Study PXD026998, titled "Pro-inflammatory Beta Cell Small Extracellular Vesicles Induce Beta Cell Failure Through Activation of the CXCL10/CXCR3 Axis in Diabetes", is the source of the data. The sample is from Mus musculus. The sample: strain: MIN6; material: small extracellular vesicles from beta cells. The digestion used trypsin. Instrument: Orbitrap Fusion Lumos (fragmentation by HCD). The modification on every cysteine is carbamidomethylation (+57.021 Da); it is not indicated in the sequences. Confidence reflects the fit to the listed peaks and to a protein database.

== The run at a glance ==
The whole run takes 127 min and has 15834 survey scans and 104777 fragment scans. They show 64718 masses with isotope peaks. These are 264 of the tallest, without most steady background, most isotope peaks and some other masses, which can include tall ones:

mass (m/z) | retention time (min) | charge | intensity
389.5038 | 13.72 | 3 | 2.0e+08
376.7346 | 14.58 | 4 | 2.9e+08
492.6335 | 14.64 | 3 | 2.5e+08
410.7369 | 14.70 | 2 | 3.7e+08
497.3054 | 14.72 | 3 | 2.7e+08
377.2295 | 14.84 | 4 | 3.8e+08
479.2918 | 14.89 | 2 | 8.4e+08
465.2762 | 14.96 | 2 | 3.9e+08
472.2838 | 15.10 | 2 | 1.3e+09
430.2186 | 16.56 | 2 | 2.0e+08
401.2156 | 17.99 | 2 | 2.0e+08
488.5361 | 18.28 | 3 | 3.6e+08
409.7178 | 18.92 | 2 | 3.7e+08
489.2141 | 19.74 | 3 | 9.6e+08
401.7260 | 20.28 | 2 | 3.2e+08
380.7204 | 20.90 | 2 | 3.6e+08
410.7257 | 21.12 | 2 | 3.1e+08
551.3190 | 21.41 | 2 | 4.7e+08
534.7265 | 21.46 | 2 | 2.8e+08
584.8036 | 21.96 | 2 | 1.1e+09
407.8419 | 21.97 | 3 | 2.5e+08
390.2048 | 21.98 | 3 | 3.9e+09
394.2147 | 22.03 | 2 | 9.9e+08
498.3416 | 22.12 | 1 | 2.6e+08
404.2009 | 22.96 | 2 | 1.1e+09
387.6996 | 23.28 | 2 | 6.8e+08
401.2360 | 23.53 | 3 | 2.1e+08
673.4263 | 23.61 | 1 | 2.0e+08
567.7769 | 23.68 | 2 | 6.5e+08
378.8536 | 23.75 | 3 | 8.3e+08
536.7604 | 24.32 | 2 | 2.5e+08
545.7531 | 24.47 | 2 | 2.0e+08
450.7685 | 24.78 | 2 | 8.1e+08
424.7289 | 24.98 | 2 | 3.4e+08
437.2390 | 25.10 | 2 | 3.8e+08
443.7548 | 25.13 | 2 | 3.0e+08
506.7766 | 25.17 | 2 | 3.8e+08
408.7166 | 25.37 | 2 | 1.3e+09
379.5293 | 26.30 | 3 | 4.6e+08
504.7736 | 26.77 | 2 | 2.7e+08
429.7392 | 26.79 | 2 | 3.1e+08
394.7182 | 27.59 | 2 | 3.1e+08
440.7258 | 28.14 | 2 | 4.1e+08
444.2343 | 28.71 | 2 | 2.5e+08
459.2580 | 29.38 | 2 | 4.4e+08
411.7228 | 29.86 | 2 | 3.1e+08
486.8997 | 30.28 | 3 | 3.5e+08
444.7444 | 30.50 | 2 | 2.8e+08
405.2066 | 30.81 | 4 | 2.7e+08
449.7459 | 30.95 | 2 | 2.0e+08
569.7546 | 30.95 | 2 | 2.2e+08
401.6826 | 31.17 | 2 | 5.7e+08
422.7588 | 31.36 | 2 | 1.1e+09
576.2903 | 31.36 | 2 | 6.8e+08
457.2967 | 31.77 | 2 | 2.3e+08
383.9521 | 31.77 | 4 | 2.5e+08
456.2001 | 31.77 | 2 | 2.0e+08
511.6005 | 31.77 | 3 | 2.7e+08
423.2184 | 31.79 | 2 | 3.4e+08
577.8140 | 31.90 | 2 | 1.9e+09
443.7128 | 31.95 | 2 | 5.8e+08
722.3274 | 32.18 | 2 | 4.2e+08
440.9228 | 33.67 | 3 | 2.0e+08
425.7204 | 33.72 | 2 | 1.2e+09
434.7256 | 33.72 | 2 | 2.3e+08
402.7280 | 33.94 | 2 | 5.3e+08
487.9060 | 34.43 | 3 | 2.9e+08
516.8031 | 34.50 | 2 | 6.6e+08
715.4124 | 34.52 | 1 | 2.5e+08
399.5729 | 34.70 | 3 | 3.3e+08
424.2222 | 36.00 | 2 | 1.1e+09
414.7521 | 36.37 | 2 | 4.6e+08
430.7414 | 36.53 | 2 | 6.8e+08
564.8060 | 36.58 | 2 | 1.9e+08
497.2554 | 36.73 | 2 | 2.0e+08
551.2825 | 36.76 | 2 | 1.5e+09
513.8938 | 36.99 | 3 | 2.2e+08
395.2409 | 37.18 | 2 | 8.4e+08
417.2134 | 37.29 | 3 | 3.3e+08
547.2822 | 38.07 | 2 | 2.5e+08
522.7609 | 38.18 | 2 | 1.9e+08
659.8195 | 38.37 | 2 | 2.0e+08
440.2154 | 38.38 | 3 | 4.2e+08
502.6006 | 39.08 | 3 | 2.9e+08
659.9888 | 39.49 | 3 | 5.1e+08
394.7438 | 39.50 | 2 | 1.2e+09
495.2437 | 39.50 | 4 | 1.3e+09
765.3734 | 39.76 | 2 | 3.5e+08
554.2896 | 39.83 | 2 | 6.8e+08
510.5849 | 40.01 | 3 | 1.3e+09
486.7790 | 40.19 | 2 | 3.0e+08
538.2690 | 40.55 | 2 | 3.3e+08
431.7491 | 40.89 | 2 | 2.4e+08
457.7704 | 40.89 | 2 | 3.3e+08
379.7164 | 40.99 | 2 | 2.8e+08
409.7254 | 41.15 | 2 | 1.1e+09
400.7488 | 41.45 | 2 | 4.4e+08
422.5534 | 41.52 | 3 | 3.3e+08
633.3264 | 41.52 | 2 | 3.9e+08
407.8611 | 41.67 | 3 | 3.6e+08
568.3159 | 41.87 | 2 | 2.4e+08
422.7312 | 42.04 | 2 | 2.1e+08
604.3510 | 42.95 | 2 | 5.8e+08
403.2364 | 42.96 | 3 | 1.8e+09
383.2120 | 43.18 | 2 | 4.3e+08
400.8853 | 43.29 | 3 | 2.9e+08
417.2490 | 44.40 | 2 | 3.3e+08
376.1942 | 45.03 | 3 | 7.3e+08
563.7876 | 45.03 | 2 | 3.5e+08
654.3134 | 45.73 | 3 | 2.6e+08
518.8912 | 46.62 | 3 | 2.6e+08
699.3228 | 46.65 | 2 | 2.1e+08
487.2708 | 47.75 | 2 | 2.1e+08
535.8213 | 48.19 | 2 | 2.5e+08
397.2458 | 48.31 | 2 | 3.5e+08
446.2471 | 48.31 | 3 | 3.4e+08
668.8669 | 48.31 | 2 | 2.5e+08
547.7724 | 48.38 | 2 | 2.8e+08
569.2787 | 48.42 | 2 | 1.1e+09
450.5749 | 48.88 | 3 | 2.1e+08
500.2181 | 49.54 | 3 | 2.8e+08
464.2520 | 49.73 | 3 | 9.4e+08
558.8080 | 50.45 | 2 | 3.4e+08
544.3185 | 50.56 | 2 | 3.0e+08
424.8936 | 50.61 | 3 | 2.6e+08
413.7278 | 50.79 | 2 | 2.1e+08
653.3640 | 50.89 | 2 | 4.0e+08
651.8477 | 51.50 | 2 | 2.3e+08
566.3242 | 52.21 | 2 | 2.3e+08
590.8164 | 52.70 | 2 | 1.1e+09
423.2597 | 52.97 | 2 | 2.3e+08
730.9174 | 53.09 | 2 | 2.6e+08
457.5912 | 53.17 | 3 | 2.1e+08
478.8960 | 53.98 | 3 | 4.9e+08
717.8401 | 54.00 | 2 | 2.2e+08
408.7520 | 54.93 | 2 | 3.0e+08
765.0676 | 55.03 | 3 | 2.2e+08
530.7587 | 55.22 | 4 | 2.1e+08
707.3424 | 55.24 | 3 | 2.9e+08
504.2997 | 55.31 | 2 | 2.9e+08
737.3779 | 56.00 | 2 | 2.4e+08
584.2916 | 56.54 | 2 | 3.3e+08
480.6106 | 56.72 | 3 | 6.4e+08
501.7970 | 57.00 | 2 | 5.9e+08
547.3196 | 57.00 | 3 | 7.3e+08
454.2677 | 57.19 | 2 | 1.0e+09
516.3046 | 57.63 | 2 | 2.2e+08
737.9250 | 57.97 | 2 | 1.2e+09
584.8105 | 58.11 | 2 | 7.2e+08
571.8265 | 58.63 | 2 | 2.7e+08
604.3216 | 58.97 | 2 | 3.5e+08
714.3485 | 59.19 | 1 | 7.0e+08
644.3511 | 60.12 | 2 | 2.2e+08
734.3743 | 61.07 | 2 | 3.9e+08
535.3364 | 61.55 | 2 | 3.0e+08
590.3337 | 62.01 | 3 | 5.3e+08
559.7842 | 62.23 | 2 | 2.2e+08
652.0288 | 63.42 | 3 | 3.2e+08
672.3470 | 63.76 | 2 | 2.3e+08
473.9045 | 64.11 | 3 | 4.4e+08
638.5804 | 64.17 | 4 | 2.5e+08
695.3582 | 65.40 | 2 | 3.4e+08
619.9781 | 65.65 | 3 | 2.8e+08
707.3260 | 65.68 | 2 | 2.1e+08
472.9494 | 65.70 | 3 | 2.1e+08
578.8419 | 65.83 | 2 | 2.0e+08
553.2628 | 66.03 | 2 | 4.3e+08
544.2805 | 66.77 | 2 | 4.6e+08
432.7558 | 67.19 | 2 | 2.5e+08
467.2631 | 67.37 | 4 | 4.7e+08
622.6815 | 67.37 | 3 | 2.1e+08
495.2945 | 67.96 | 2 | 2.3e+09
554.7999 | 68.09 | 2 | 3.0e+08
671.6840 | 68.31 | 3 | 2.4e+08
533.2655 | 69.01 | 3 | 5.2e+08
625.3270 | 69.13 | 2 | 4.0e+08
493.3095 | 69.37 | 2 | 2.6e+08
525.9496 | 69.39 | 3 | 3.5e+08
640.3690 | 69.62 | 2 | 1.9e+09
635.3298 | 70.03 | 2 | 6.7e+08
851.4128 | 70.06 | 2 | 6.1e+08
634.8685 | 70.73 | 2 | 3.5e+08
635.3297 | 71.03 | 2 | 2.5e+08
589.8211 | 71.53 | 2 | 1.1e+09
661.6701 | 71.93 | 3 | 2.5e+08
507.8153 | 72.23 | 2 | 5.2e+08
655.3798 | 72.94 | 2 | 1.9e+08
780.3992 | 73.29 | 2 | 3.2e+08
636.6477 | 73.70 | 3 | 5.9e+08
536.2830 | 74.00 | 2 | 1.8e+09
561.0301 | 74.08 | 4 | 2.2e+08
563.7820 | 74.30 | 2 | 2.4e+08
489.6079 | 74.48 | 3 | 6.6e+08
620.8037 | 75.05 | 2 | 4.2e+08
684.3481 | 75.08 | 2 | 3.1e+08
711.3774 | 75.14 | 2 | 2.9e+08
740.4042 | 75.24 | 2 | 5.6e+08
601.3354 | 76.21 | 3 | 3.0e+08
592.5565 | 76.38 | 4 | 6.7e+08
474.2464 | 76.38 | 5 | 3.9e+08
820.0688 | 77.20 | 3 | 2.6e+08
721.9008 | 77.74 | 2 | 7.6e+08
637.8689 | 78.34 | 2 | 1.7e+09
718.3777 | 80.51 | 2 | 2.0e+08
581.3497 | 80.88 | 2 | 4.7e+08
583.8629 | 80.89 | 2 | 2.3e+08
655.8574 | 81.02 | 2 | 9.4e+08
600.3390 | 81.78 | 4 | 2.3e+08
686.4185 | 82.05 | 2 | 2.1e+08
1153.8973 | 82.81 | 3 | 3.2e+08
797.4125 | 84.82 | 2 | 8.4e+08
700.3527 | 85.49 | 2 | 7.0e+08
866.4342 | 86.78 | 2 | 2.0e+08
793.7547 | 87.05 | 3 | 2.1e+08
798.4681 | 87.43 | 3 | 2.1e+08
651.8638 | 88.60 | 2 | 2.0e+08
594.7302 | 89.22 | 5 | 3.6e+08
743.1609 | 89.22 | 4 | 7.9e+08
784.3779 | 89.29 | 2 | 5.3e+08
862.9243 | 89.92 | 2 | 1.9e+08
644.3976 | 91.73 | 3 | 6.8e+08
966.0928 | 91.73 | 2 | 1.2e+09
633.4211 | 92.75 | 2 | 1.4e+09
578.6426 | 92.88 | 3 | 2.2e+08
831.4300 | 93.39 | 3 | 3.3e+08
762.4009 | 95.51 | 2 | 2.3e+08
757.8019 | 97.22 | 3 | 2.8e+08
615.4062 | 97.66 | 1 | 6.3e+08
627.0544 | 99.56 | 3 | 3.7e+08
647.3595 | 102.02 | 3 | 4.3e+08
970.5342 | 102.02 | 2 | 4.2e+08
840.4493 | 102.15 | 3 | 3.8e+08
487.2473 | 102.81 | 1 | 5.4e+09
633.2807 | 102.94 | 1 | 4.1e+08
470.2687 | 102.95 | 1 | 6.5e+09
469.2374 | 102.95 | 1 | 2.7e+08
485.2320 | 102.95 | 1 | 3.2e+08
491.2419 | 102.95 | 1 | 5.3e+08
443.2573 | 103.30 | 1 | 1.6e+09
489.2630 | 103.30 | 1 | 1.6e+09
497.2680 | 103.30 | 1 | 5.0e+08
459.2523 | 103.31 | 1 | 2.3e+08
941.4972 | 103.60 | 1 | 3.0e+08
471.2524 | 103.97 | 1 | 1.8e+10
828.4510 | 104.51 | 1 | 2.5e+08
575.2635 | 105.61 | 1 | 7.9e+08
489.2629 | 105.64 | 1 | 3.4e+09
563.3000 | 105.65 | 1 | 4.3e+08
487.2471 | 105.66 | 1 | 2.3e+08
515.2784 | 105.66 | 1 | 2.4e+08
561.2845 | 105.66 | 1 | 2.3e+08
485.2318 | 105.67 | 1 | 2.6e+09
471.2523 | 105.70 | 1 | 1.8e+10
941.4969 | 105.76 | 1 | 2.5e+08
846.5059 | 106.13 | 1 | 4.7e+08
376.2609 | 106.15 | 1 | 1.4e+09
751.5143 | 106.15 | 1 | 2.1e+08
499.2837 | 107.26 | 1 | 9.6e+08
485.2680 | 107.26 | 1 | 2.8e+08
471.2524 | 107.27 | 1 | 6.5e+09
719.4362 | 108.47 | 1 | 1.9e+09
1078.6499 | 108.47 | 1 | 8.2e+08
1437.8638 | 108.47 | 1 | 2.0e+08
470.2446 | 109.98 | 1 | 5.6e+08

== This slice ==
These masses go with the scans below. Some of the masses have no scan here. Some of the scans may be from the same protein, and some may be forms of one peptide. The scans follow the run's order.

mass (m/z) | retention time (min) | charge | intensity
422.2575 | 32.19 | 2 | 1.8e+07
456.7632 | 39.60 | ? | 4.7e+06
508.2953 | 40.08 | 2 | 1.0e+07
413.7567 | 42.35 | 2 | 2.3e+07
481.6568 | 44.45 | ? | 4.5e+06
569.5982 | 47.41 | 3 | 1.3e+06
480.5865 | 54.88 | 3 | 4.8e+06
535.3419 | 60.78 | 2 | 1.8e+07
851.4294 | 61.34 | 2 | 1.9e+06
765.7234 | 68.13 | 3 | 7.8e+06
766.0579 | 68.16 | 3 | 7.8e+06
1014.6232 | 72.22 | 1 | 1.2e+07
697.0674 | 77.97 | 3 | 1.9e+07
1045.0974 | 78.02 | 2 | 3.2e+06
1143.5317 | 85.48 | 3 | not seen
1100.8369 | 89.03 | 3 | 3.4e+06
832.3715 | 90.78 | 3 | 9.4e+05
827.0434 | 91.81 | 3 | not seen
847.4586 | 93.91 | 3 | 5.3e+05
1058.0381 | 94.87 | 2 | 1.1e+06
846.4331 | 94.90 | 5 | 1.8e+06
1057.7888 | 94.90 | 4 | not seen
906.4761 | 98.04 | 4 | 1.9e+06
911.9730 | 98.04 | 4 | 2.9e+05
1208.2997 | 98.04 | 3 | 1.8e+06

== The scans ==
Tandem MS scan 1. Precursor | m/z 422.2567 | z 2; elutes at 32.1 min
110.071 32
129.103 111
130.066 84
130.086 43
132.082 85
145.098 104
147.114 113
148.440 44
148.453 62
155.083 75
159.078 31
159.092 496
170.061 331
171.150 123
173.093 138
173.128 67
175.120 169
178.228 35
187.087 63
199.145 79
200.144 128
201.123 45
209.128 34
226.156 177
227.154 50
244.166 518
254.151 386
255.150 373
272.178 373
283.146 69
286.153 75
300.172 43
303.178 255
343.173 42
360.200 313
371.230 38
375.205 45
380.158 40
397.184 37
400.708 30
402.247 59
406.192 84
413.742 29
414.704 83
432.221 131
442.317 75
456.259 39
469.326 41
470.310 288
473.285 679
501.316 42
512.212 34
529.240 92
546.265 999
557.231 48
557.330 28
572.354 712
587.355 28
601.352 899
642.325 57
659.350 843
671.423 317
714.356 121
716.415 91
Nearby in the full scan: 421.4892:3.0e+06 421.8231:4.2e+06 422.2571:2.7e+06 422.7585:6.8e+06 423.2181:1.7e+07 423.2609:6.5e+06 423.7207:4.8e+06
Peaks accounted for:
175.120	y1
303.178	y2
360.200	y3
473.285	y4
572.354	y5
671.423	y6
173.093	b2
371.230	b4
286.153	y2-NH3
343.173	y3-NH3
456.259	y4-NH3
155.083	b2-H2O
254.151	b3-H2O
145.098	a2
244.166	a3
413.742	prec-NH3++
Ranked matches:
1) ATVVIGQR 0.99
Protein: Gag-Pol polyprotein (gag-pro-pol, G4V4Z1)

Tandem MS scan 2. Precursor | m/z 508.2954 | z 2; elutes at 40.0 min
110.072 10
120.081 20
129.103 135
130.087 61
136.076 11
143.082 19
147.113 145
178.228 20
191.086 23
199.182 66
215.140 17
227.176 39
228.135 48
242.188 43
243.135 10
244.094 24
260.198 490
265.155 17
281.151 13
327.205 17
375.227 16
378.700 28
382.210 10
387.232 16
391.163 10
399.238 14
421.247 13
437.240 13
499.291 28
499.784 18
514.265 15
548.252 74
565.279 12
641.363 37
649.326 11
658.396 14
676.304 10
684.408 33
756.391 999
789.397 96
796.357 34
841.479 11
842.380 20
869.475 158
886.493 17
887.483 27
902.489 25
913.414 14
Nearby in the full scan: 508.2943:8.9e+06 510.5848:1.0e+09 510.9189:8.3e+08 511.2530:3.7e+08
Peaks accounted for:
147.113	y1
260.198	y2
375.227	y3
387.232	y6++
902.489	y7
243.135	b2
399.238	b3
641.363	b5
756.391	b6
378.700	b6++
869.475	b7
129.103	y1-H2O
130.087	y1-NH3
242.188	y2-H2O
382.210	b3-NH3
215.140	a2
841.479	a7
499.291	prec-H2O++
499.784	prec-NH3++
514.265	RLED internal
Ranked matches:
1) LERLEDLK 0.99
Protein: Gag-Pol polyprotein (gag-pro-pol, G4V4Z1)

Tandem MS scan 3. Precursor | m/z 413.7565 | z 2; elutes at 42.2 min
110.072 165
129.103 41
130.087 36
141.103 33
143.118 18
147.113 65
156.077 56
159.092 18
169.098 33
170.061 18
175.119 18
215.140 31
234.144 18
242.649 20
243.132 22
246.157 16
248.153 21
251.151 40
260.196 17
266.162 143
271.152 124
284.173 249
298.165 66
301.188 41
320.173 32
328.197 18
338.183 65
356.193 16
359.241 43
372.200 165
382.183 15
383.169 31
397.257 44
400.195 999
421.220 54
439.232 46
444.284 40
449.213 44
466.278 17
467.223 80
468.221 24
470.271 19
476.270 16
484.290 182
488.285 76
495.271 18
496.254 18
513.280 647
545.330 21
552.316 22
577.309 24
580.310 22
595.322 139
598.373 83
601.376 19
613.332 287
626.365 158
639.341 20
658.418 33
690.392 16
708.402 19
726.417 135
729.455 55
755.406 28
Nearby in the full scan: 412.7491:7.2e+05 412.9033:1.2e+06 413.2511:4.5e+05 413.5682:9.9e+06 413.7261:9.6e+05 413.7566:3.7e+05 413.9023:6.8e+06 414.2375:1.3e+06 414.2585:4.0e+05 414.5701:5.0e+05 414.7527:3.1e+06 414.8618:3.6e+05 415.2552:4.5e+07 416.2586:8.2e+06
Peaks accounted for:
147.113	y1
260.196	y2
444.284	y4
545.330	y5
658.418	y6
729.455	y7
169.098	b2
129.103	y1-H2O
130.087	y1-NH3
141.103	a2
Ranked matches:
1) PALTPSIK 0.90
Protein: Gag-Pol polyprotein (gag-pro-pol, G4V4Z1)

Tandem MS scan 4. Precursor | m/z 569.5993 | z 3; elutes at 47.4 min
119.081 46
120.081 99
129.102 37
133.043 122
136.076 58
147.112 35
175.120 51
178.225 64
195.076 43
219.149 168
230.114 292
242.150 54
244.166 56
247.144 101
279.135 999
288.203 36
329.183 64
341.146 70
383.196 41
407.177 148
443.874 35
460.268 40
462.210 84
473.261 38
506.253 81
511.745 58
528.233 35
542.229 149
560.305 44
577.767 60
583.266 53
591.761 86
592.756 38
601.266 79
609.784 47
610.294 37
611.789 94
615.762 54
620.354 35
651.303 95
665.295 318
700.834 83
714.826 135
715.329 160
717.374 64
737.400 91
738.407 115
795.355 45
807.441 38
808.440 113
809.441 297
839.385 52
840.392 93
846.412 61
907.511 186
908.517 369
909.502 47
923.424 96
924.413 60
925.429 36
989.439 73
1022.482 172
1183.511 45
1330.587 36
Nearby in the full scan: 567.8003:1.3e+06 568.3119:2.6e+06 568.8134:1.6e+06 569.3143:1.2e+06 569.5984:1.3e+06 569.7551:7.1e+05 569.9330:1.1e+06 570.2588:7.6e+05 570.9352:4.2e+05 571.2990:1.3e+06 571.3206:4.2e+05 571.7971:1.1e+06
Peaks accounted for:
279.135	y2
506.253	y4
247.144	b2
407.177	b3
795.355	b7
989.439	b9
601.266	b11++
665.295	b12++
714.826	b13++
1183.511	b11-H2O
219.149	a2
341.146	PDQ internal
120.081	imm(F)
133.043	imm(C(cam))
136.076	imm(Y)
715.329	b13++ isotope
Ranked matches:
1) VFCPGPHGHPDQVPY 0.99
Protein: Gag-Pol polyprotein (gag-pro-pol, G4V4Z1)

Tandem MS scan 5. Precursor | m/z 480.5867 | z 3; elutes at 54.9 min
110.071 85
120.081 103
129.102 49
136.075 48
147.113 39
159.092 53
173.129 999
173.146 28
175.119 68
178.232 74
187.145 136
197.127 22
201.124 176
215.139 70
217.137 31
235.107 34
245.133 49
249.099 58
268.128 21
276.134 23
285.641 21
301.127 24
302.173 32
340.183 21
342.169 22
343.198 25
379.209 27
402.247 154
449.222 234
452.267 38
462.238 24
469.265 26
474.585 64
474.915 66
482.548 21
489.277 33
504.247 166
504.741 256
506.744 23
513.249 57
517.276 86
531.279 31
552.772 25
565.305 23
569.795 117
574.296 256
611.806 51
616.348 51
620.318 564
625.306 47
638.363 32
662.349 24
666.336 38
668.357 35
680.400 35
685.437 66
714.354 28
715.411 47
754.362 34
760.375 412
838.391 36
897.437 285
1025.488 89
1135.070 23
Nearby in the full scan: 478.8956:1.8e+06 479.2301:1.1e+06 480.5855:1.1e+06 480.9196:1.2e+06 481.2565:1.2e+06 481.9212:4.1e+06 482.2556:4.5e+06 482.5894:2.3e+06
Peaks accounted for:
175.119	y1
402.247	y3
517.276	y4
574.296	y5
760.375	y6
897.437	y7
449.222	y7++
1025.488	y8
513.249	y8++
569.795	y9++
620.318	y10++
201.124	b2
302.173	b3
462.238	b8++
504.247	y8-H2O++
504.741	y8-NH3++
611.806	y10-NH3++
173.129	a2
474.585	prec-H2O+++
474.915	prec-NH3+++
187.145	LT-CO internal
197.127	LT-H2O internal
215.139	LT internal
343.198	TLQ internal
379.209	LQH internal
110.071	imm(H)
159.092	imm(W)
Ranked matches:
1) SLTLQHWGDVQR 0.99
Protein: Gag-Pol polyprotein (gag-pro-pol, G4V4Z1)

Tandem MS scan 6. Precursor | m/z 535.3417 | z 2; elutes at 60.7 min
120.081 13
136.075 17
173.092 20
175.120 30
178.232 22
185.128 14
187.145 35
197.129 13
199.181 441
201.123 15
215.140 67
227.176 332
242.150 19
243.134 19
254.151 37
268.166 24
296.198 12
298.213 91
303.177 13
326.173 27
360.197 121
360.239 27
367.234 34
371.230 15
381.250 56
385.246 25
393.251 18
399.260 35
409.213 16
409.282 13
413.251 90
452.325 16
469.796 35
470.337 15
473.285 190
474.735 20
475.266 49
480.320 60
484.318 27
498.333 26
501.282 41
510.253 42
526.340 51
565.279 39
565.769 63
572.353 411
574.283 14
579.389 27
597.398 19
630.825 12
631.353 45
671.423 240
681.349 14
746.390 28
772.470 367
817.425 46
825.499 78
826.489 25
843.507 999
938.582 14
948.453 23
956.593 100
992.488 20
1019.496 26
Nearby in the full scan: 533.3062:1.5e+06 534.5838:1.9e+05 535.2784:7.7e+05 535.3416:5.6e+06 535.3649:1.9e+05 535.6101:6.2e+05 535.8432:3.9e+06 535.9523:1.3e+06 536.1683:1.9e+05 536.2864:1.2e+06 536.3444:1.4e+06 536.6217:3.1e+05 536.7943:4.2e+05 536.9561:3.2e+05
Relative to scan 1, this peptide measures about 226.17 Da heavier. Shared peaks include that scan's y1, y2, y3, y4, y5 and y6. Shifted by that mass: that scan's b2 to 399.260 (b4 here), b4 to 597.398 (b6 here).
Peaks accounted for:
175.120	y1
303.177	y2
360.197	y3
473.285	y4
572.353	y5
671.423	y6
772.470	y7
843.507	y8
956.593	y9
227.176	b2
298.213	b3
399.260	b4
498.333	b5
597.398	b6
825.499	y8-H2O
826.489	y8-NH3
413.251	y8-H2O++
938.582	y9-H2O
469.796	y9-H2O++
381.250	b4-H2O
480.320	b5-H2O
579.389	b6-H2O
199.181	a2
470.337	a5
526.340	prec-H2O++
173.092	AT internal
185.128	LA internal
201.123	TV internal
371.230	ATVV internal
385.246	LATV internal
Ranked matches:
1) LLATVVIGQR 0.99
Protein: Gag-Pol polyprotein (gag-pro-pol, G4V4Z1)

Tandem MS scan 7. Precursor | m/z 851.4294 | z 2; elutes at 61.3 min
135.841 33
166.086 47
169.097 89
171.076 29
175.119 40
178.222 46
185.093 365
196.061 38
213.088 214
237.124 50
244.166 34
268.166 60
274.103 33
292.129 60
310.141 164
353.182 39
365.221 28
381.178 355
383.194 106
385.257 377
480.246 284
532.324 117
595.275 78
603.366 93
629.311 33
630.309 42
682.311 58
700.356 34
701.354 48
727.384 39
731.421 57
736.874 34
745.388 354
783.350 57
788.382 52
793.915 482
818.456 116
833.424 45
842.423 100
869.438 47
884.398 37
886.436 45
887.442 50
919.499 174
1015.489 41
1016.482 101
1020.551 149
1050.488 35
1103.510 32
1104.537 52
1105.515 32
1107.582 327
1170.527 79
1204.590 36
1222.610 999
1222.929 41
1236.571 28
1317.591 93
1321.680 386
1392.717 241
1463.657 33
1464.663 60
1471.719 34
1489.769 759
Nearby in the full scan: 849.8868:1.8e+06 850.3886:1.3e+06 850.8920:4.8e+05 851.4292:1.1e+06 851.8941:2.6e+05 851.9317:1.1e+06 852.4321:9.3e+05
Peaks accounted for:
175.119	y1
385.257	y3
532.324	y4
603.366	y5
1321.680	y12
1392.717	y13
1489.769	y14
745.388	y14++
793.915	y15++
213.088	b2
310.141	b3
381.178	b4
1170.527	b12
1317.591	b13
736.874	y14-NH3++
292.129	b3-H2O
185.093	a2
353.182	a4
842.423	prec-H2O++
169.097	PA internal
274.103	ADS internal
Ranked matches:
1) DPPAADSTTSRAFPLR 0.90
Protein: a variant or close relative of Gag-Pol polyprotein (gag-pro-pol, G4V4Z1)

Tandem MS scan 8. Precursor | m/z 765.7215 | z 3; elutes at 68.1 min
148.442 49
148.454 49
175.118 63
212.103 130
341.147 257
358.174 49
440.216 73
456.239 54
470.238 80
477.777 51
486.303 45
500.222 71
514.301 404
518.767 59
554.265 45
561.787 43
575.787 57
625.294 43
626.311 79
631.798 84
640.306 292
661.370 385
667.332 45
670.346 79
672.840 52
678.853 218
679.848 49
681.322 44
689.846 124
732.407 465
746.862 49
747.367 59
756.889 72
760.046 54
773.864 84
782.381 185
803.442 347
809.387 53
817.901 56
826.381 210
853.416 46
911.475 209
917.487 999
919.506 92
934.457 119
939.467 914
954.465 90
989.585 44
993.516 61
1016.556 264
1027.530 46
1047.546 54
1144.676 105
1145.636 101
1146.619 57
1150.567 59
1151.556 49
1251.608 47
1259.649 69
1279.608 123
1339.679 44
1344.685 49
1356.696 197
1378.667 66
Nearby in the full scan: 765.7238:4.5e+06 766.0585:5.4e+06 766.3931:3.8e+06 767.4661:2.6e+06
Peaks accounted for:
175.118	y1
514.301	y4
661.370	y5
732.407	y6
803.442	y7
917.487	y8
1016.556	y9
1259.649	y11
1356.696	y12
678.853	y12++
500.222	b5
826.381	b8
939.467	b9
470.238	b9++
518.767	b10++
1150.567	b11
575.787	b11++
1279.608	b12
640.306	b12++
1378.667	b13
689.846	b13++
746.862	b14++
782.381	b15++
817.901	b16++
1339.679	y12-NH3
670.346	y12-NH3++
631.798	b12-NH3++
681.322	b13-NH3++
773.864	b15-NH3++
809.387	b16-NH3++
911.475	a9
1251.608	a12
760.046	prec-NH3+++
212.103	PN internal
341.147	PNE internal
440.216	PNEV internal
625.294	PNEVNA internal
747.367	b14++ isotope
Ranked matches:
1) GNDGRPTQLPNEVNAAFPLER 0.99
Protein: Gag-Pol polyprotein (gag-pro-pol, G4V4Z1)

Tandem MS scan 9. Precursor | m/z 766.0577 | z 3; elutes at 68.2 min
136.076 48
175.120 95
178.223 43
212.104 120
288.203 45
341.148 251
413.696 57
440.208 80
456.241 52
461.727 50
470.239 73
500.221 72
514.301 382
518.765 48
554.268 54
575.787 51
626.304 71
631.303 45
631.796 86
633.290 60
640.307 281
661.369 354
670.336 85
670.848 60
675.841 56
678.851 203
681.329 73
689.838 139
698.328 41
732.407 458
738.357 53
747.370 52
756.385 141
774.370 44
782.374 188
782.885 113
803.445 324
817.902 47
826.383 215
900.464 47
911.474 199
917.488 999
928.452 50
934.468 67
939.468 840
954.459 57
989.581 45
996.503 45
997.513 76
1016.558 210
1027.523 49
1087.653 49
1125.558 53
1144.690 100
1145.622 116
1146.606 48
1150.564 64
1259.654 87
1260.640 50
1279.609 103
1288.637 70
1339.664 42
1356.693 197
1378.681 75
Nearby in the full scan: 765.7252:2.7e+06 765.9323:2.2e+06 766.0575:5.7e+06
Peaks accounted for:
175.120	y1
514.301	y4
661.369	y5
732.407	y6
803.445	y7
917.488	y8
1016.558	y9
1259.654	y11
1356.693	y12
678.851	y12++
500.221	b5
698.328	b7
826.383	b8
413.696	b8++
939.468	b9
470.239	b9++
518.765	b10++
1150.564	b11
575.787	b11++
1279.609	b12
640.307	b12++
1378.681	b13
689.838	b13++
817.902	b16++
996.503	b19++
900.464	y8-NH3
1339.664	y12-NH3
670.336	y12-NH3++
461.727	b9-NH3++
631.303	b12-H2O++
631.796	b12-NH3++
681.329	b13-NH3++
738.357	b14-NH3++
911.474	a9
212.104	PN internal
341.148	PNE internal
Ranked matches:
1) GNDGRPTQLPNEVNAAFPLER selected as M+1 0.90
Protein: Gag-Pol polyprotein (gag-pro-pol, G4V4Z1)

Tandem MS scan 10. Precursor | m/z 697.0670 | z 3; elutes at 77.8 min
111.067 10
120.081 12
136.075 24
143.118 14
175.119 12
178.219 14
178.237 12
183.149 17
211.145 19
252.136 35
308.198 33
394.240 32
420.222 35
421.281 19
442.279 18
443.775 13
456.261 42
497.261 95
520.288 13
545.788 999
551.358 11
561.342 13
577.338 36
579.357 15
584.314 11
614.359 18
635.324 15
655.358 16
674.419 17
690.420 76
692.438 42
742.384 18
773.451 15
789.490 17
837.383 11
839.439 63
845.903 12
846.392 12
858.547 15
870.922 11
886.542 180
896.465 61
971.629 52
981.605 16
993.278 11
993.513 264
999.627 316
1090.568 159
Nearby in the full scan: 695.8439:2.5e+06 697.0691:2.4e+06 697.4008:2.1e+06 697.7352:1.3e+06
Peaks accounted for:
175.119	y1
456.261	y4
584.314	y5
655.358	y6
742.384	y7
839.439	y8
420.222	y8++
896.465	y9
993.513	y10
497.261	y10++
1090.568	y11
545.788	y11++
211.145	b2
308.198	b3
421.281	b4
690.420	b7
886.542	b9
999.627	b10
981.605	b10-H2O
183.149	a2
858.547	a9
971.629	a10
252.136	PPG internal
561.342	PVLPPG internal
577.338	PPLPTA internal
Ranked matches:
1) LPPLPTAPVLPPGPSAQPPSR 0.99
Protein: a variant or close relative of Gag-Pol polyprotein (gag-pro-pol, G4V4Z1)

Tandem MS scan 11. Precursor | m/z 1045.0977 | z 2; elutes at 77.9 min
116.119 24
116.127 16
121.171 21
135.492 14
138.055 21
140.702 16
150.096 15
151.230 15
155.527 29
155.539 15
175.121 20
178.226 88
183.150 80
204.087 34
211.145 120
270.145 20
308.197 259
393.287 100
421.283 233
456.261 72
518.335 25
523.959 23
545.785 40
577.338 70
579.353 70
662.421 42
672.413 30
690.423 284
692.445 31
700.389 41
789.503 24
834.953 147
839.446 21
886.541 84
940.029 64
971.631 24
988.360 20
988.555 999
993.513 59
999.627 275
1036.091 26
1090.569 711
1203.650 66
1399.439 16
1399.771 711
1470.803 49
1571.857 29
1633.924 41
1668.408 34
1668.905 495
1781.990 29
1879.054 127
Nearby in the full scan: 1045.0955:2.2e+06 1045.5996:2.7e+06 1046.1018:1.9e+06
The same neutral mass as scan 10, in a different charge state and at about the same time. Recurring here: that scan's b9, b10, y1, y4, y8, y10, y11 and y11++.
Peaks accounted for:
175.121	y1
456.261	y4
839.446	y8
993.513	y10
1090.569	y11
545.785	y11++
1203.650	y12
1399.771	y14
700.389	y14++
1470.803	y15
1571.857	y16
1668.905	y17
834.953	y17++
1781.990	y18
1879.054	y19
940.029	y19++
988.555	y20++
211.145	b2
308.197	b3
421.283	b4
518.335	b5
690.423	b7
886.541	b9
999.627	b10
1633.924	b17
672.413	b7-H2O
183.150	a2
393.287	a4
662.421	a7
971.631	a10
1036.091	prec-H2O++
270.145	PTA internal
577.338	PPLPTA internal
579.353	PTAPVL internal
Ranked matches:
1) LPPLPTAPVLPPGPSAQPPSR 0.99
Protein: a variant or close relative of Gag-Pol polyprotein (gag-pro-pol, G4V4Z1)

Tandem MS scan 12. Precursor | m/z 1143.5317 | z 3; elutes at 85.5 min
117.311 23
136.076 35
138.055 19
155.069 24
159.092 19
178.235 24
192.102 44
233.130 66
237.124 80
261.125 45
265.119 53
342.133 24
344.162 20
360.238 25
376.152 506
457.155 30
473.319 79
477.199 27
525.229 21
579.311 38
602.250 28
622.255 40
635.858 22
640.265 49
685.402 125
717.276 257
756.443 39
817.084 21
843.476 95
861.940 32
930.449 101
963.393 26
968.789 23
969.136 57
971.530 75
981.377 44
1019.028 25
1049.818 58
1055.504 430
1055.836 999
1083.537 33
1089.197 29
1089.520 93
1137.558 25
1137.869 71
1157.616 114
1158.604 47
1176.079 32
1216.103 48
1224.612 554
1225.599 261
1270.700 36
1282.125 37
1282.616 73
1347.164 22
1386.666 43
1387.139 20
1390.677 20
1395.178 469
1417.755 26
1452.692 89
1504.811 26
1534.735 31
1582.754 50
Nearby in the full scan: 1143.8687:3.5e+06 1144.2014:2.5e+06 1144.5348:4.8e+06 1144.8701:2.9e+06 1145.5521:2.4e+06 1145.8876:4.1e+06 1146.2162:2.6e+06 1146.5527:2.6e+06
Peaks accounted for:
360.238	y3
473.319	y4
685.402	y6
756.443	y7
843.476	y8
971.530	y9
1157.616	y10
579.311	y10++
1270.700	y11
635.858	y11++
1417.755	y12
1504.811	y13
861.940	y15++
1019.028	y18++
1083.537	y19++
1176.079	y21++
1224.612	y22++
1282.125	y23++
1395.178	y25++
1452.692	y26++
1582.754	y28++
1055.504	y28+++
265.119	b2
525.229	b4
640.265	b5
981.377	b8
1216.103	y22-NH3++
1386.666	y25-NH3++
344.162	b3-H2O
622.255	b5-H2O
963.393	b8-H2O
237.124	a2
1137.869	prec-NH3+++
233.130	PY-CO internal
261.125	PY internal
342.133	DPE internal
376.152	PYD internal
477.199	TPYD internal
602.250	PYDPE internal
717.276	PYDPED internal
136.076	imm(Y)
159.092	imm(W)
1055.836	y28+++ isotope
1282.616	y23++ isotope
Ranked matches:
1) YTPYDPEDPGQETNVSMSFIWQSAPDIGRK 0.99
Protein: Gag-Pol polyprotein (gag-pro-pol, G4V4Z1)

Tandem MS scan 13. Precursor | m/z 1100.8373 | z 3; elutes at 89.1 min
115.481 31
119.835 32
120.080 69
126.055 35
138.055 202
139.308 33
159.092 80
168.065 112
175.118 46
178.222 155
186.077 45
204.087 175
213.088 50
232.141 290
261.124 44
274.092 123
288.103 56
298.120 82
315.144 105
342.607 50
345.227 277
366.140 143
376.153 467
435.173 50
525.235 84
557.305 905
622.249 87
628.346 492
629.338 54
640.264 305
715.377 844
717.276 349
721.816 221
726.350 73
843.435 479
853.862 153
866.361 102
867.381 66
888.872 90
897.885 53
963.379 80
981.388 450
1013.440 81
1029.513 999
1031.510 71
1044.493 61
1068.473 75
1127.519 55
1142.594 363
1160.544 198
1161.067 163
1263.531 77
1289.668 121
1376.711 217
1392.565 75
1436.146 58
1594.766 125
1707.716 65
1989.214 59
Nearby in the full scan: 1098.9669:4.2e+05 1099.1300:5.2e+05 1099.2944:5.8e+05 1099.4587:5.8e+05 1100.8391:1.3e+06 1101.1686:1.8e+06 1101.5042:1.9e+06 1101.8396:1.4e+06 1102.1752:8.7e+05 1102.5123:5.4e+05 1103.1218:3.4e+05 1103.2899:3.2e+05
Compared with scan 12, the neutral mass is about 128.08 Da lighter. Shared peaks include scan 12's b4, b5 and b8. Moved by the same mass: that scan's y4 to 345.227 (y3 here), y6 to 557.305 (y5 here), y7 to 628.346 (y6 here), y8 to 715.377 (y7 here), y9 to 843.435 (y8 here).
Peaks accounted for:
175.118	y1
232.141	y2
345.227	y3
557.305	y5
628.346	y6
715.377	y7
843.435	y8
1029.513	y9
1142.594	y10
1289.668	y11
1376.711	y12
1594.766	y14
525.235	b4
640.264	b5
866.361	b7
981.388	b8
1263.531	b11
1392.565	b12
622.249	b5-H2O
963.379	b8-H2O
213.088	DP internal
261.124	PY internal
315.144	WQ internal
376.153	PYD internal
717.276	PYDPED internal
120.080	imm(F)
159.092	imm(W)
Ranked matches:
1) YTPYDPEDPGQETNVSMSFIWQSAPDIGR 0.99
Protein: Gag-Pol polyprotein (gag-pro-pol, G4V4Z1)

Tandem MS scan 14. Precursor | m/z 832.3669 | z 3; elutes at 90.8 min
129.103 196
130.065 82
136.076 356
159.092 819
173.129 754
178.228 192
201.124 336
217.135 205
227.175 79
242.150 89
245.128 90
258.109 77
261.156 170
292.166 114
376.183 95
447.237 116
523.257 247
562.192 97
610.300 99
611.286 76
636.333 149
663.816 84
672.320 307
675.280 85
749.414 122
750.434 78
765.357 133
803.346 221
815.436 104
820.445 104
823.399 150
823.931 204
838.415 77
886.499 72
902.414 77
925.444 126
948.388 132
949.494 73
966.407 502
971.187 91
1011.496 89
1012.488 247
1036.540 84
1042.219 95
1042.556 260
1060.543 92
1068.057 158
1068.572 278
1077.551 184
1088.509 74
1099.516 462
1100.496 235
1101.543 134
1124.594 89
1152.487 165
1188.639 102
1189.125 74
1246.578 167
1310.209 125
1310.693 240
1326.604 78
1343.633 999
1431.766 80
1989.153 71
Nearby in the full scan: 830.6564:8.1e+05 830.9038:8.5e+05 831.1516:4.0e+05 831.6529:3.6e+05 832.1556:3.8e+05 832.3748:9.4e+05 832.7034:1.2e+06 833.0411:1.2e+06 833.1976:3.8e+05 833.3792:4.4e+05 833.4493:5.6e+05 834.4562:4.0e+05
Peaks accounted for:
447.237	y3
610.300	y4
838.415	y6
925.444	y7
1012.488	y8
1099.516	y9
1246.578	y10
1343.633	y11
672.320	y11++
765.357	y12++
562.192	b6
675.280	b7
803.346	b8
966.407	b9
1152.487	b10
129.103	y1-H2O
1326.604	y11-NH3
663.816	y11-NH3++
902.414	y14-NH3++
611.286	b7-CH4SO
948.388	b9-H2O
217.135	PF-CO internal
242.150	QL internal
245.128	PF internal
136.076	imm(Y)
159.092	imm(W)
Ranked matches:
1) M(ox)GGDGQLQYWPFSSSDLYNWK 0.90
Protein: Gag-Pol polyprotein (gag-pro-pol, G4V4Z1)

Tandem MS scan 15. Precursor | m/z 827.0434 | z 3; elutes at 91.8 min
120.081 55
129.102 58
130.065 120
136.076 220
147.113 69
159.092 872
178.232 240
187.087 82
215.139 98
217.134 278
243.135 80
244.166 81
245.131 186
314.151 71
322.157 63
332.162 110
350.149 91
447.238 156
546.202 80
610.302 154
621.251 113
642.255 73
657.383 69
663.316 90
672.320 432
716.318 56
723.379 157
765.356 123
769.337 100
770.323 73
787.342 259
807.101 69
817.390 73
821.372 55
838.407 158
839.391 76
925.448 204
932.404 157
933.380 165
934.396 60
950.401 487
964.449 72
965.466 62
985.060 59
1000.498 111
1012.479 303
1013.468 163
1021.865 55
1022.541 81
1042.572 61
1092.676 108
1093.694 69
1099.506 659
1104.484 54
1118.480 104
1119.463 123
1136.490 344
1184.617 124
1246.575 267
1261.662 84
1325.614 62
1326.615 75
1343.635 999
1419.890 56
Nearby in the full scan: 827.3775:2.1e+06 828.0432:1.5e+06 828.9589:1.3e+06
Relative to scan 14, this peptide measures about 15.97 Da lighter. The peaks in common include that scan's y6, y7, y8, y9, y10, y11, y11++ and y12++.
Peaks accounted for:
147.113	y1
447.238	y3
610.302	y4
723.379	y5
838.407	y6
925.448	y7
1012.479	y8
1099.506	y9
1246.575	y10
1343.635	y11
672.320	y11++
765.356	y12++
546.202	b6
787.342	b8
950.401	b9
1136.490	b10
129.102	y1-H2O
1325.614	y11-H2O
1326.615	y11-NH3
663.316	y11-H2O++
642.255	b7-NH3
769.337	b8-H2O
770.323	b8-NH3
932.404	b9-H2O
933.380	b9-NH3
1118.480	b10-H2O
1119.463	b10-NH3
821.372	prec-NH3+++
217.134	PF-CO internal
245.131	PF internal
314.151	PFS-H2O internal
322.157	YW-CO internal
332.162	PFS internal
350.149	YW internal
621.251	PFSSSD internal
120.081	imm(F)
136.076	imm(Y)
159.092	imm(W)
Ranked matches:
1) MGGDGQLQYWPFSSSDLYNWK 0.99
Protein: Gag-Pol polyprotein (gag-pro-pol, G4V4Z1)

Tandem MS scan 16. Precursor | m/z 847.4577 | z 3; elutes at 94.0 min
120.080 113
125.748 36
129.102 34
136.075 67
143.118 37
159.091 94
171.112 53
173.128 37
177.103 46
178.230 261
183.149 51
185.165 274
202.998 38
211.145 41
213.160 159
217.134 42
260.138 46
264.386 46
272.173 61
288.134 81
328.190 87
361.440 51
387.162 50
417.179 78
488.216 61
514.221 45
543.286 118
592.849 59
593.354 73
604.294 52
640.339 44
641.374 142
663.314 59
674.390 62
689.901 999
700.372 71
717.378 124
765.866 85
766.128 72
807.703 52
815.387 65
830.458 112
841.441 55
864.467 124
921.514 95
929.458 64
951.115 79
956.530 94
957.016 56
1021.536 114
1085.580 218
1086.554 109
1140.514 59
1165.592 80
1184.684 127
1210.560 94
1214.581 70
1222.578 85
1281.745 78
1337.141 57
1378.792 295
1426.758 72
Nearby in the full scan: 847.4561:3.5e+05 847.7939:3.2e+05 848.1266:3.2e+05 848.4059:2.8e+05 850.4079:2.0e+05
Peaks accounted for:
674.390	y6
1184.684	y10
592.849	y10++
1281.745	y11
641.374	y11++
1378.792	y12
689.901	y12++
864.467	y15++
956.530	y17++
213.160	b2
700.372	b6
129.102	y1-H2O
185.165	a2
260.138	TW-CO internal
288.134	TW internal
417.179	TWE internal
488.216	TWEA internal
120.080	imm(F)
136.075	imm(Y)
159.091	imm(W)
593.354	y10++ isotope
Ranked matches:
1) IVTWEALAYDPPPWVKPFVSPK 0.90
Protein: Gag-Pol polyprotein (gag-pro-pol, G4V4Z1)

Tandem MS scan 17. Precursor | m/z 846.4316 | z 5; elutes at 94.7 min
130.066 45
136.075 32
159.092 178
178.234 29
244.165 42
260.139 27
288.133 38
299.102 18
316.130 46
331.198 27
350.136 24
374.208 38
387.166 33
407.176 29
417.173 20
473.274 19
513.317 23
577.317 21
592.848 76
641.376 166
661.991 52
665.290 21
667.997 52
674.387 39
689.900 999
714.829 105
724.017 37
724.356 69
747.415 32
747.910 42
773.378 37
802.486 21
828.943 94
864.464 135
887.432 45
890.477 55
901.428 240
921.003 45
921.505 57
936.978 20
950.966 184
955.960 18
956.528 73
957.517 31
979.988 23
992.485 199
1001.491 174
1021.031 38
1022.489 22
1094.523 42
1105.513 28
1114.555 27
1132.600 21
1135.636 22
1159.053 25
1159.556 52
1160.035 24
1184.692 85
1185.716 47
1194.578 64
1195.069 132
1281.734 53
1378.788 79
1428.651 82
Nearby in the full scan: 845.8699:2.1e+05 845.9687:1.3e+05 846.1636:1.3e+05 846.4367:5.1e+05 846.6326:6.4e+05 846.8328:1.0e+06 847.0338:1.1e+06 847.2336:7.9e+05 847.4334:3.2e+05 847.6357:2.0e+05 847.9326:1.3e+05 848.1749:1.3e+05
Relative to scan 16, this peptide measures about 1687.77 Da heavier. Shared peaks include that scan's y10, y10++, y11, y11++, y12, y12++, y15++ and y17++.
Peaks accounted for:
244.165	y2
331.198	y3
674.387	y6
802.486	y7
1184.692	y10
592.848	y10++
1281.734	y11
641.376	y11++
1378.788	y12
689.900	y12++
747.415	y13++
828.943	y14++
864.464	y15++
921.003	y16++
956.528	y17++
1021.031	y18++
407.176	b3
665.290	b12++
1428.651	b13
714.829	b13++
901.428	b16++
950.966	b17++
1001.491	b18++
667.997	b18+++
1094.523	b19++
1159.053	b20++
1194.578	b21++
992.485	b18-H2O++
260.139	TW-CO internal
288.133	TW internal
316.130	WE internal
350.136	AYD internal
374.208	PYI internal
387.166	WEA internal
473.274	VPYI internal
577.317	PPPWV internal
136.075	imm(Y)
159.092	imm(W)
921.505	y16++ isotope
1159.556	b20++ isotope
Ranked matches:
1) VFCPGPHGHPDQVPYIVTWEALAYDPPPWVKPFVSPK 0.99
Protein: Gag-Pol polyprotein (gag-pro-pol, G4V4Z1)

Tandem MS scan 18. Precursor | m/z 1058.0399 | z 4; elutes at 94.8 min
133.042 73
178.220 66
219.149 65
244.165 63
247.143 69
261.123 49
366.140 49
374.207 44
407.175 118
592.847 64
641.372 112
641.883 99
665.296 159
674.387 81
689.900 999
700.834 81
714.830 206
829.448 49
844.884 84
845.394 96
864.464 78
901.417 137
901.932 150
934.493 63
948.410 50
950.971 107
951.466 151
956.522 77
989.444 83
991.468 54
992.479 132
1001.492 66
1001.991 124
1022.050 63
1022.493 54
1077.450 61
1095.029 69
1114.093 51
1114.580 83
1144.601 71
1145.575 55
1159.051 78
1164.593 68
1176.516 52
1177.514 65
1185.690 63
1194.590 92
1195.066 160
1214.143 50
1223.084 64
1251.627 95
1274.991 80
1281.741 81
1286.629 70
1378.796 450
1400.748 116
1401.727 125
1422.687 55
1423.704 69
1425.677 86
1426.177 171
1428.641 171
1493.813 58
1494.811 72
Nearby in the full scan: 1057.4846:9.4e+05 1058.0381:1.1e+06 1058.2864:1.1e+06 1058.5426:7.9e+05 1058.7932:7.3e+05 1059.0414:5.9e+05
Peaks accounted for:
244.165	y2
674.387	y6
592.847	y10++
1281.741	y11
641.372	y11++
1378.796	y12
689.900	y12++
1493.813	y13
864.464	y15++
956.522	y17++
1114.093	y19++
1164.593	y20++
1214.143	y21++
1400.748	y24++
247.143	b2
407.175	b3
989.444	b9
665.296	b12++
1428.641	b13
714.830	b13++
844.884	b15++
901.417	b16++
950.971	b17++
1001.492	b18++
1159.051	b20++
1286.629	b23++
1425.677	b25++
992.479	b18-H2O++
219.149	a2
261.123	PY internal
374.207	PYI internal
133.042	imm(C(cam))
951.466	b17++ isotope
1001.991	b18++ isotope
1426.177	b25++ isotope
1494.811	y13 isotope
Ranked matches:
1) VFCPGPHGHPDQVPYIVTWEALAYDPPPWVKPFVSPK selected as M+1 0.99
Protein: Gag-Pol polyprotein (gag-pro-pol, G4V4Z1)

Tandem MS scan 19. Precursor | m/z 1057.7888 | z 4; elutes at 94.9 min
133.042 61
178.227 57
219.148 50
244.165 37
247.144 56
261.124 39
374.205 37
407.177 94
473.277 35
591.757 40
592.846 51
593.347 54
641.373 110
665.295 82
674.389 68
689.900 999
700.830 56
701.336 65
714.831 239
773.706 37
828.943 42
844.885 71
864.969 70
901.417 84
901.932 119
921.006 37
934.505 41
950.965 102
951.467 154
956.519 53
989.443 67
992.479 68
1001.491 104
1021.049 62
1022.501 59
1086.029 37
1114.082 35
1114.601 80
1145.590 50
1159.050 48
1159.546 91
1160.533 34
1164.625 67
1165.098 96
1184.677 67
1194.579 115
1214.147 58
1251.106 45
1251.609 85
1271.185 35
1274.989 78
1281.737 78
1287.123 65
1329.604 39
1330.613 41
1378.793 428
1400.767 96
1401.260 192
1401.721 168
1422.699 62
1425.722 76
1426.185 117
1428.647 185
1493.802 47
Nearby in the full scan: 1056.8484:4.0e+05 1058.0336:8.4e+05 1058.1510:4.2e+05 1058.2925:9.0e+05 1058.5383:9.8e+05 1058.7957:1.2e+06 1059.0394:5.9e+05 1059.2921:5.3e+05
The same neutral mass as scan 17, in a different charge state and at about the same time. The peaks in common include scan 17's y11, y11++, y12, y12++, y14++, y16++, y17++ and y18++.
Peaks accounted for:
244.165	y2
674.389	y6
1184.677	y10
592.846	y10++
1281.737	y11
641.373	y11++
1378.793	y12
689.900	y12++
1493.802	y13
828.943	y14++
921.006	y16++
956.519	y17++
1021.049	y18++
1114.082	y19++
1164.625	y20++
1214.147	y21++
1400.767	y24++
247.144	b2
407.177	b3
989.443	b9
1329.604	b12
665.295	b12++
1428.647	b13
714.831	b13++
844.885	b15++
901.417	b16++
950.965	b17++
1001.491	b18++
1159.050	b20++
1194.579	b21++
1251.106	b22++
992.479	b18-H2O++
1086.029	b19-NH3++
219.148	a2
261.124	PY internal
374.205	PYI internal
473.277	VPYI internal
133.042	imm(C(cam))
593.347	y10++ isotope
951.467	b17++ isotope
1159.546	b20++ isotope
1251.609	b22++ isotope
1330.613	b12 isotope
1401.260	y24++ isotope
Ranked matches:
1) VFCPGPHGHPDQVPYIVTWEALAYDPPPWVKPFVSPK 0.99
Protein: Gag-Pol polyprotein (gag-pro-pol, G4V4Z1)

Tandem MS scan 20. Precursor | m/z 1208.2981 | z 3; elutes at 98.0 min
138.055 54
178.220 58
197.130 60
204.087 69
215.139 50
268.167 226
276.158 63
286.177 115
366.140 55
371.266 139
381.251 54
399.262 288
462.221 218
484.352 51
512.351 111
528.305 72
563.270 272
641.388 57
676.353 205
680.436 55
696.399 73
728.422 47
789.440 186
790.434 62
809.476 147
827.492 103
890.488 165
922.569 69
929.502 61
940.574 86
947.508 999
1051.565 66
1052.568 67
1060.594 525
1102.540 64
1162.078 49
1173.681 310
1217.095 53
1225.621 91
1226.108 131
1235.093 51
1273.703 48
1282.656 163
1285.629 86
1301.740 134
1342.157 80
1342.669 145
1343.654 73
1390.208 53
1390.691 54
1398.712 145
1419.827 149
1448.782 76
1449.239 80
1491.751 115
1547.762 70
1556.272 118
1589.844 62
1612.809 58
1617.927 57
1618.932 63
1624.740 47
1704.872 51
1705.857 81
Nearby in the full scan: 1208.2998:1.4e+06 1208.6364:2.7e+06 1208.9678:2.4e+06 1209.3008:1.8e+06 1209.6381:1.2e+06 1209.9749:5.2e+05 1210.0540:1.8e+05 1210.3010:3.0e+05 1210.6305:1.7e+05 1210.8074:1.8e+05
Peaks accounted for:
276.158	y2
462.221	y4
563.270	y5
676.353	y6
789.440	y7
890.488	y8
947.508	y9
1060.594	y10
1173.681	y11
1301.740	y12
1589.844	y14
1704.872	y15
1102.540	y19++
1235.093	y21++
1285.629	y22++
1342.157	y23++
1398.712	y24++
1491.751	y26++
1556.272	y27++
1612.809	y28++
215.139	b2
286.177	b3
399.262	b4
512.351	b5
641.388	b6
728.422	b7
827.492	b8
940.574	b9
1419.827	b13
1617.927	b15
809.476	b15++
1225.621	b21++
929.502	y9-H2O
1226.108	y21-H2O++
1390.208	y24-NH3++
1547.762	y27-NH3++
197.130	b2-H2O
268.167	b3-H2O
381.251	b4-H2O
922.569	b9-H2O
1217.095	b21-NH3++
371.266	a4
484.352	a5
1342.669	y23++ isotope
1618.932	b15 isotope
Ranked matches:
1) LTALIESVLITHQPTWDDCQQLLGTLLTGEEK 0.99
Protein: Gag-Pol polyprotein (gag-pro-pol, G4V4Z1)

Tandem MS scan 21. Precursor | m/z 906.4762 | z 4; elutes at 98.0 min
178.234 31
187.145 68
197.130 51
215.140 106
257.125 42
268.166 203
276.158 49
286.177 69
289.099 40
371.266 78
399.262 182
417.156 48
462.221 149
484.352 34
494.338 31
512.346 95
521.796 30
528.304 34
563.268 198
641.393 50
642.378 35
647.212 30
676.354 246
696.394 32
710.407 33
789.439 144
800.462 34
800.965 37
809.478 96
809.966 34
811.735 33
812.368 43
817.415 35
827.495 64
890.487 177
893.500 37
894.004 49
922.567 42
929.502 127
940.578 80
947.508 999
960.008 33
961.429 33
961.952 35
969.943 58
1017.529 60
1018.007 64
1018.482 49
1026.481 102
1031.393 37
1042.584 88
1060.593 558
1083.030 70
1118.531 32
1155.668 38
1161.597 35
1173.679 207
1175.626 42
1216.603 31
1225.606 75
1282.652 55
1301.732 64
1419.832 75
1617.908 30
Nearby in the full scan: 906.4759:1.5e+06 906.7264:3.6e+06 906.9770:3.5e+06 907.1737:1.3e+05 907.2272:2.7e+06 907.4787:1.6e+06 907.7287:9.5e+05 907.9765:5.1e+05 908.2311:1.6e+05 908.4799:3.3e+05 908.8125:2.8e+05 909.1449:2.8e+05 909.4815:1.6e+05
Same neutral mass as scan 20, at another charge and at about the same time. Recurring here: scan 20's y5, y6, y7, y8, y9, y10, y11 and y12.
Peaks accounted for:
276.158	y2
462.221	y4
563.268	y5
676.354	y6
789.439	y7
890.487	y8
947.508	y9
1060.593	y10
1173.679	y11
1301.732	y12
215.140	b2
286.177	b3
399.262	b4
512.346	b5
641.393	b6
827.495	b8
940.578	b9
1419.832	b13
710.407	b13++
1617.908	b15
809.478	b15++
960.008	b17++
1017.529	b18++
1161.597	b20++
1225.606	b21++
929.502	y9-H2O
1042.584	y10-H2O
521.796	y10-H2O++
1155.668	y11-H2O
197.130	b2-H2O
268.166	b3-H2O
494.338	b5-H2O
922.567	b9-H2O
800.462	b15-H2O++
800.965	b15-NH3++
893.500	b16-H2O++
894.004	b16-NH3++
1216.603	b21-H2O++
187.145	a2
371.266	a4
484.352	a5
257.125	QQ internal
289.099	CQ internal
417.156	CQQ internal
Ranked matches:
1) LTALIESVLITHQPTWDDCQQLLGTLLTGEEK 0.99
Protein: Gag-Pol polyprotein (gag-pro-pol, G4V4Z1)

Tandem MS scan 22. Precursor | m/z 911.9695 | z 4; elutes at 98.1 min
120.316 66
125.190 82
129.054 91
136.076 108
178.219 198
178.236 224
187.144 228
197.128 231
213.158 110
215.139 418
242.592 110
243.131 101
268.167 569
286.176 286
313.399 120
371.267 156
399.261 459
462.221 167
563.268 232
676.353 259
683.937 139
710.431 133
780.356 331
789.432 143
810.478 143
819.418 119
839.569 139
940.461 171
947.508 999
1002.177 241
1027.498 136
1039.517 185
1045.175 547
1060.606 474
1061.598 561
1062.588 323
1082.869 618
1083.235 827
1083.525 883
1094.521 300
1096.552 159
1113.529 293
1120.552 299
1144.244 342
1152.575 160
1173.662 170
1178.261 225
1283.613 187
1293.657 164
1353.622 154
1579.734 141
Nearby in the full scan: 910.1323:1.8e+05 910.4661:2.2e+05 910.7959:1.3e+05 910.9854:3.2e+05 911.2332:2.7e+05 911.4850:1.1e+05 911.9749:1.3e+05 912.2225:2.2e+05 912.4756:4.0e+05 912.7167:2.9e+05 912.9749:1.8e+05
Peaks accounted for:
462.221	y4
563.268	y5
676.353	y6
789.432	y7
947.508	y9
1060.606	y10
1173.662	y11
1113.529	y19++
1002.177	y26+++
1045.175	y27+++
1082.869	y28+++
1120.552	y29+++
1144.244	y30+++
215.139	b2
286.176	b3
399.261	b4
197.128	b2-H2O
268.167	b3-H2O
187.144	a2
371.267	a4
213.158	VL internal
Ranked matches:
1) LTALIESVLITHQPTWDDCQQLLGTLLTGEEK with a sodium ion in place of a proton (+21.982 Da); the site is not settled 0.40
2) something else 0.60
Protein: Gag-Pol polyprotein (gag-pro-pol, G4V4Z1), if the peptide is right

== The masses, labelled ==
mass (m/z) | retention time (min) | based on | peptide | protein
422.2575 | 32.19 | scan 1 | ATVVIGQR | gag-pro-pol
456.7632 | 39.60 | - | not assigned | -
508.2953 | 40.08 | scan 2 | LERLEDLK | gag-pro-pol
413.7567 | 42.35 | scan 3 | PALTPSIK | gag-pro-pol
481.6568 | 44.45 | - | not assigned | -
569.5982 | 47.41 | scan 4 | VFCPGPHGHPDQVPY | gag-pro-pol
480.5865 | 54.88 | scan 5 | SLTLQHWGDVQR | gag-pro-pol
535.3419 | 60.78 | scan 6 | LLATVVIGQR | gag-pro-pol
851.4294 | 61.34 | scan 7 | DPPAADSTTSRAFPLR | a variant or close relative of gag-pro-pol
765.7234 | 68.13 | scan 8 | GNDGRPTQLPNEVNAAFPLER | gag-pro-pol
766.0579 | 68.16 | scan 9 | GNDGRPTQLPNEVNAAFPLER selected as M+1 | gag-pro-pol
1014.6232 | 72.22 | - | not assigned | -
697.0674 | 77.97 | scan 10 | LPPLPTAPVLPPGPSAQPPSR | a variant or close relative of gag-pro-pol
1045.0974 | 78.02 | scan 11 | LPPLPTAPVLPPGPSAQPPSR | a variant or close relative of gag-pro-pol
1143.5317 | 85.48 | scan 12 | YTPYDPEDPGQETNVSMSFIWQSAPDIGRK | gag-pro-pol
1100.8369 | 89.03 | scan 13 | YTPYDPEDPGQETNVSMSFIWQSAPDIGR | gag-pro-pol
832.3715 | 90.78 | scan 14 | M(ox)GGDGQLQYWPFSSSDLYNWK | gag-pro-pol
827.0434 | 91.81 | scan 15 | MGGDGQLQYWPFSSSDLYNWK | gag-pro-pol
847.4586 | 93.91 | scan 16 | IVTWEALAYDPPPWVKPFVSPK | gag-pro-pol
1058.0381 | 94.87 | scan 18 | VFCPGPHGHPDQVPYIVTWEALAYDPPPWVKPFVSPK selected as M+1 | gag-pro-pol
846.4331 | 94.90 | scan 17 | VFCPGPHGHPDQVPYIVTWEALAYDPPPWVKPFVSPK | gag-pro-pol
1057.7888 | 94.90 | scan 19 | VFCPGPHGHPDQVPYIVTWEALAYDPPPWVKPFVSPK | gag-pro-pol
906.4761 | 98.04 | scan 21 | LTALIESVLITHQPTWDDCQQLLGTLLTGEEK | gag-pro-pol
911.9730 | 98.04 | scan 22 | LTALIESVLITHQPTWDDCQQLLGTLLTGEEK with a sodium ion in place of a proton (+21.982 Da); the site is not settled (only a guess) | gag-pro-pol, if the peptide is right
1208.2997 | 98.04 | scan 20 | LTALIESVLITHQPTWDDCQQLLGTLLTGEEK | gag-pro-pol

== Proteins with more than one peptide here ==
- Scans 1, 2, 3, 4, 5, 6, 7, 8, 9, 10, 11, 12, 13, 14, 15, 16, 17, 18, 19, 20 and 21: 15 peptides of Gag-Pol polyprotein (gag-pro-pol, G4V4Z1) or of its close relatives. Scan 22 may belong here too.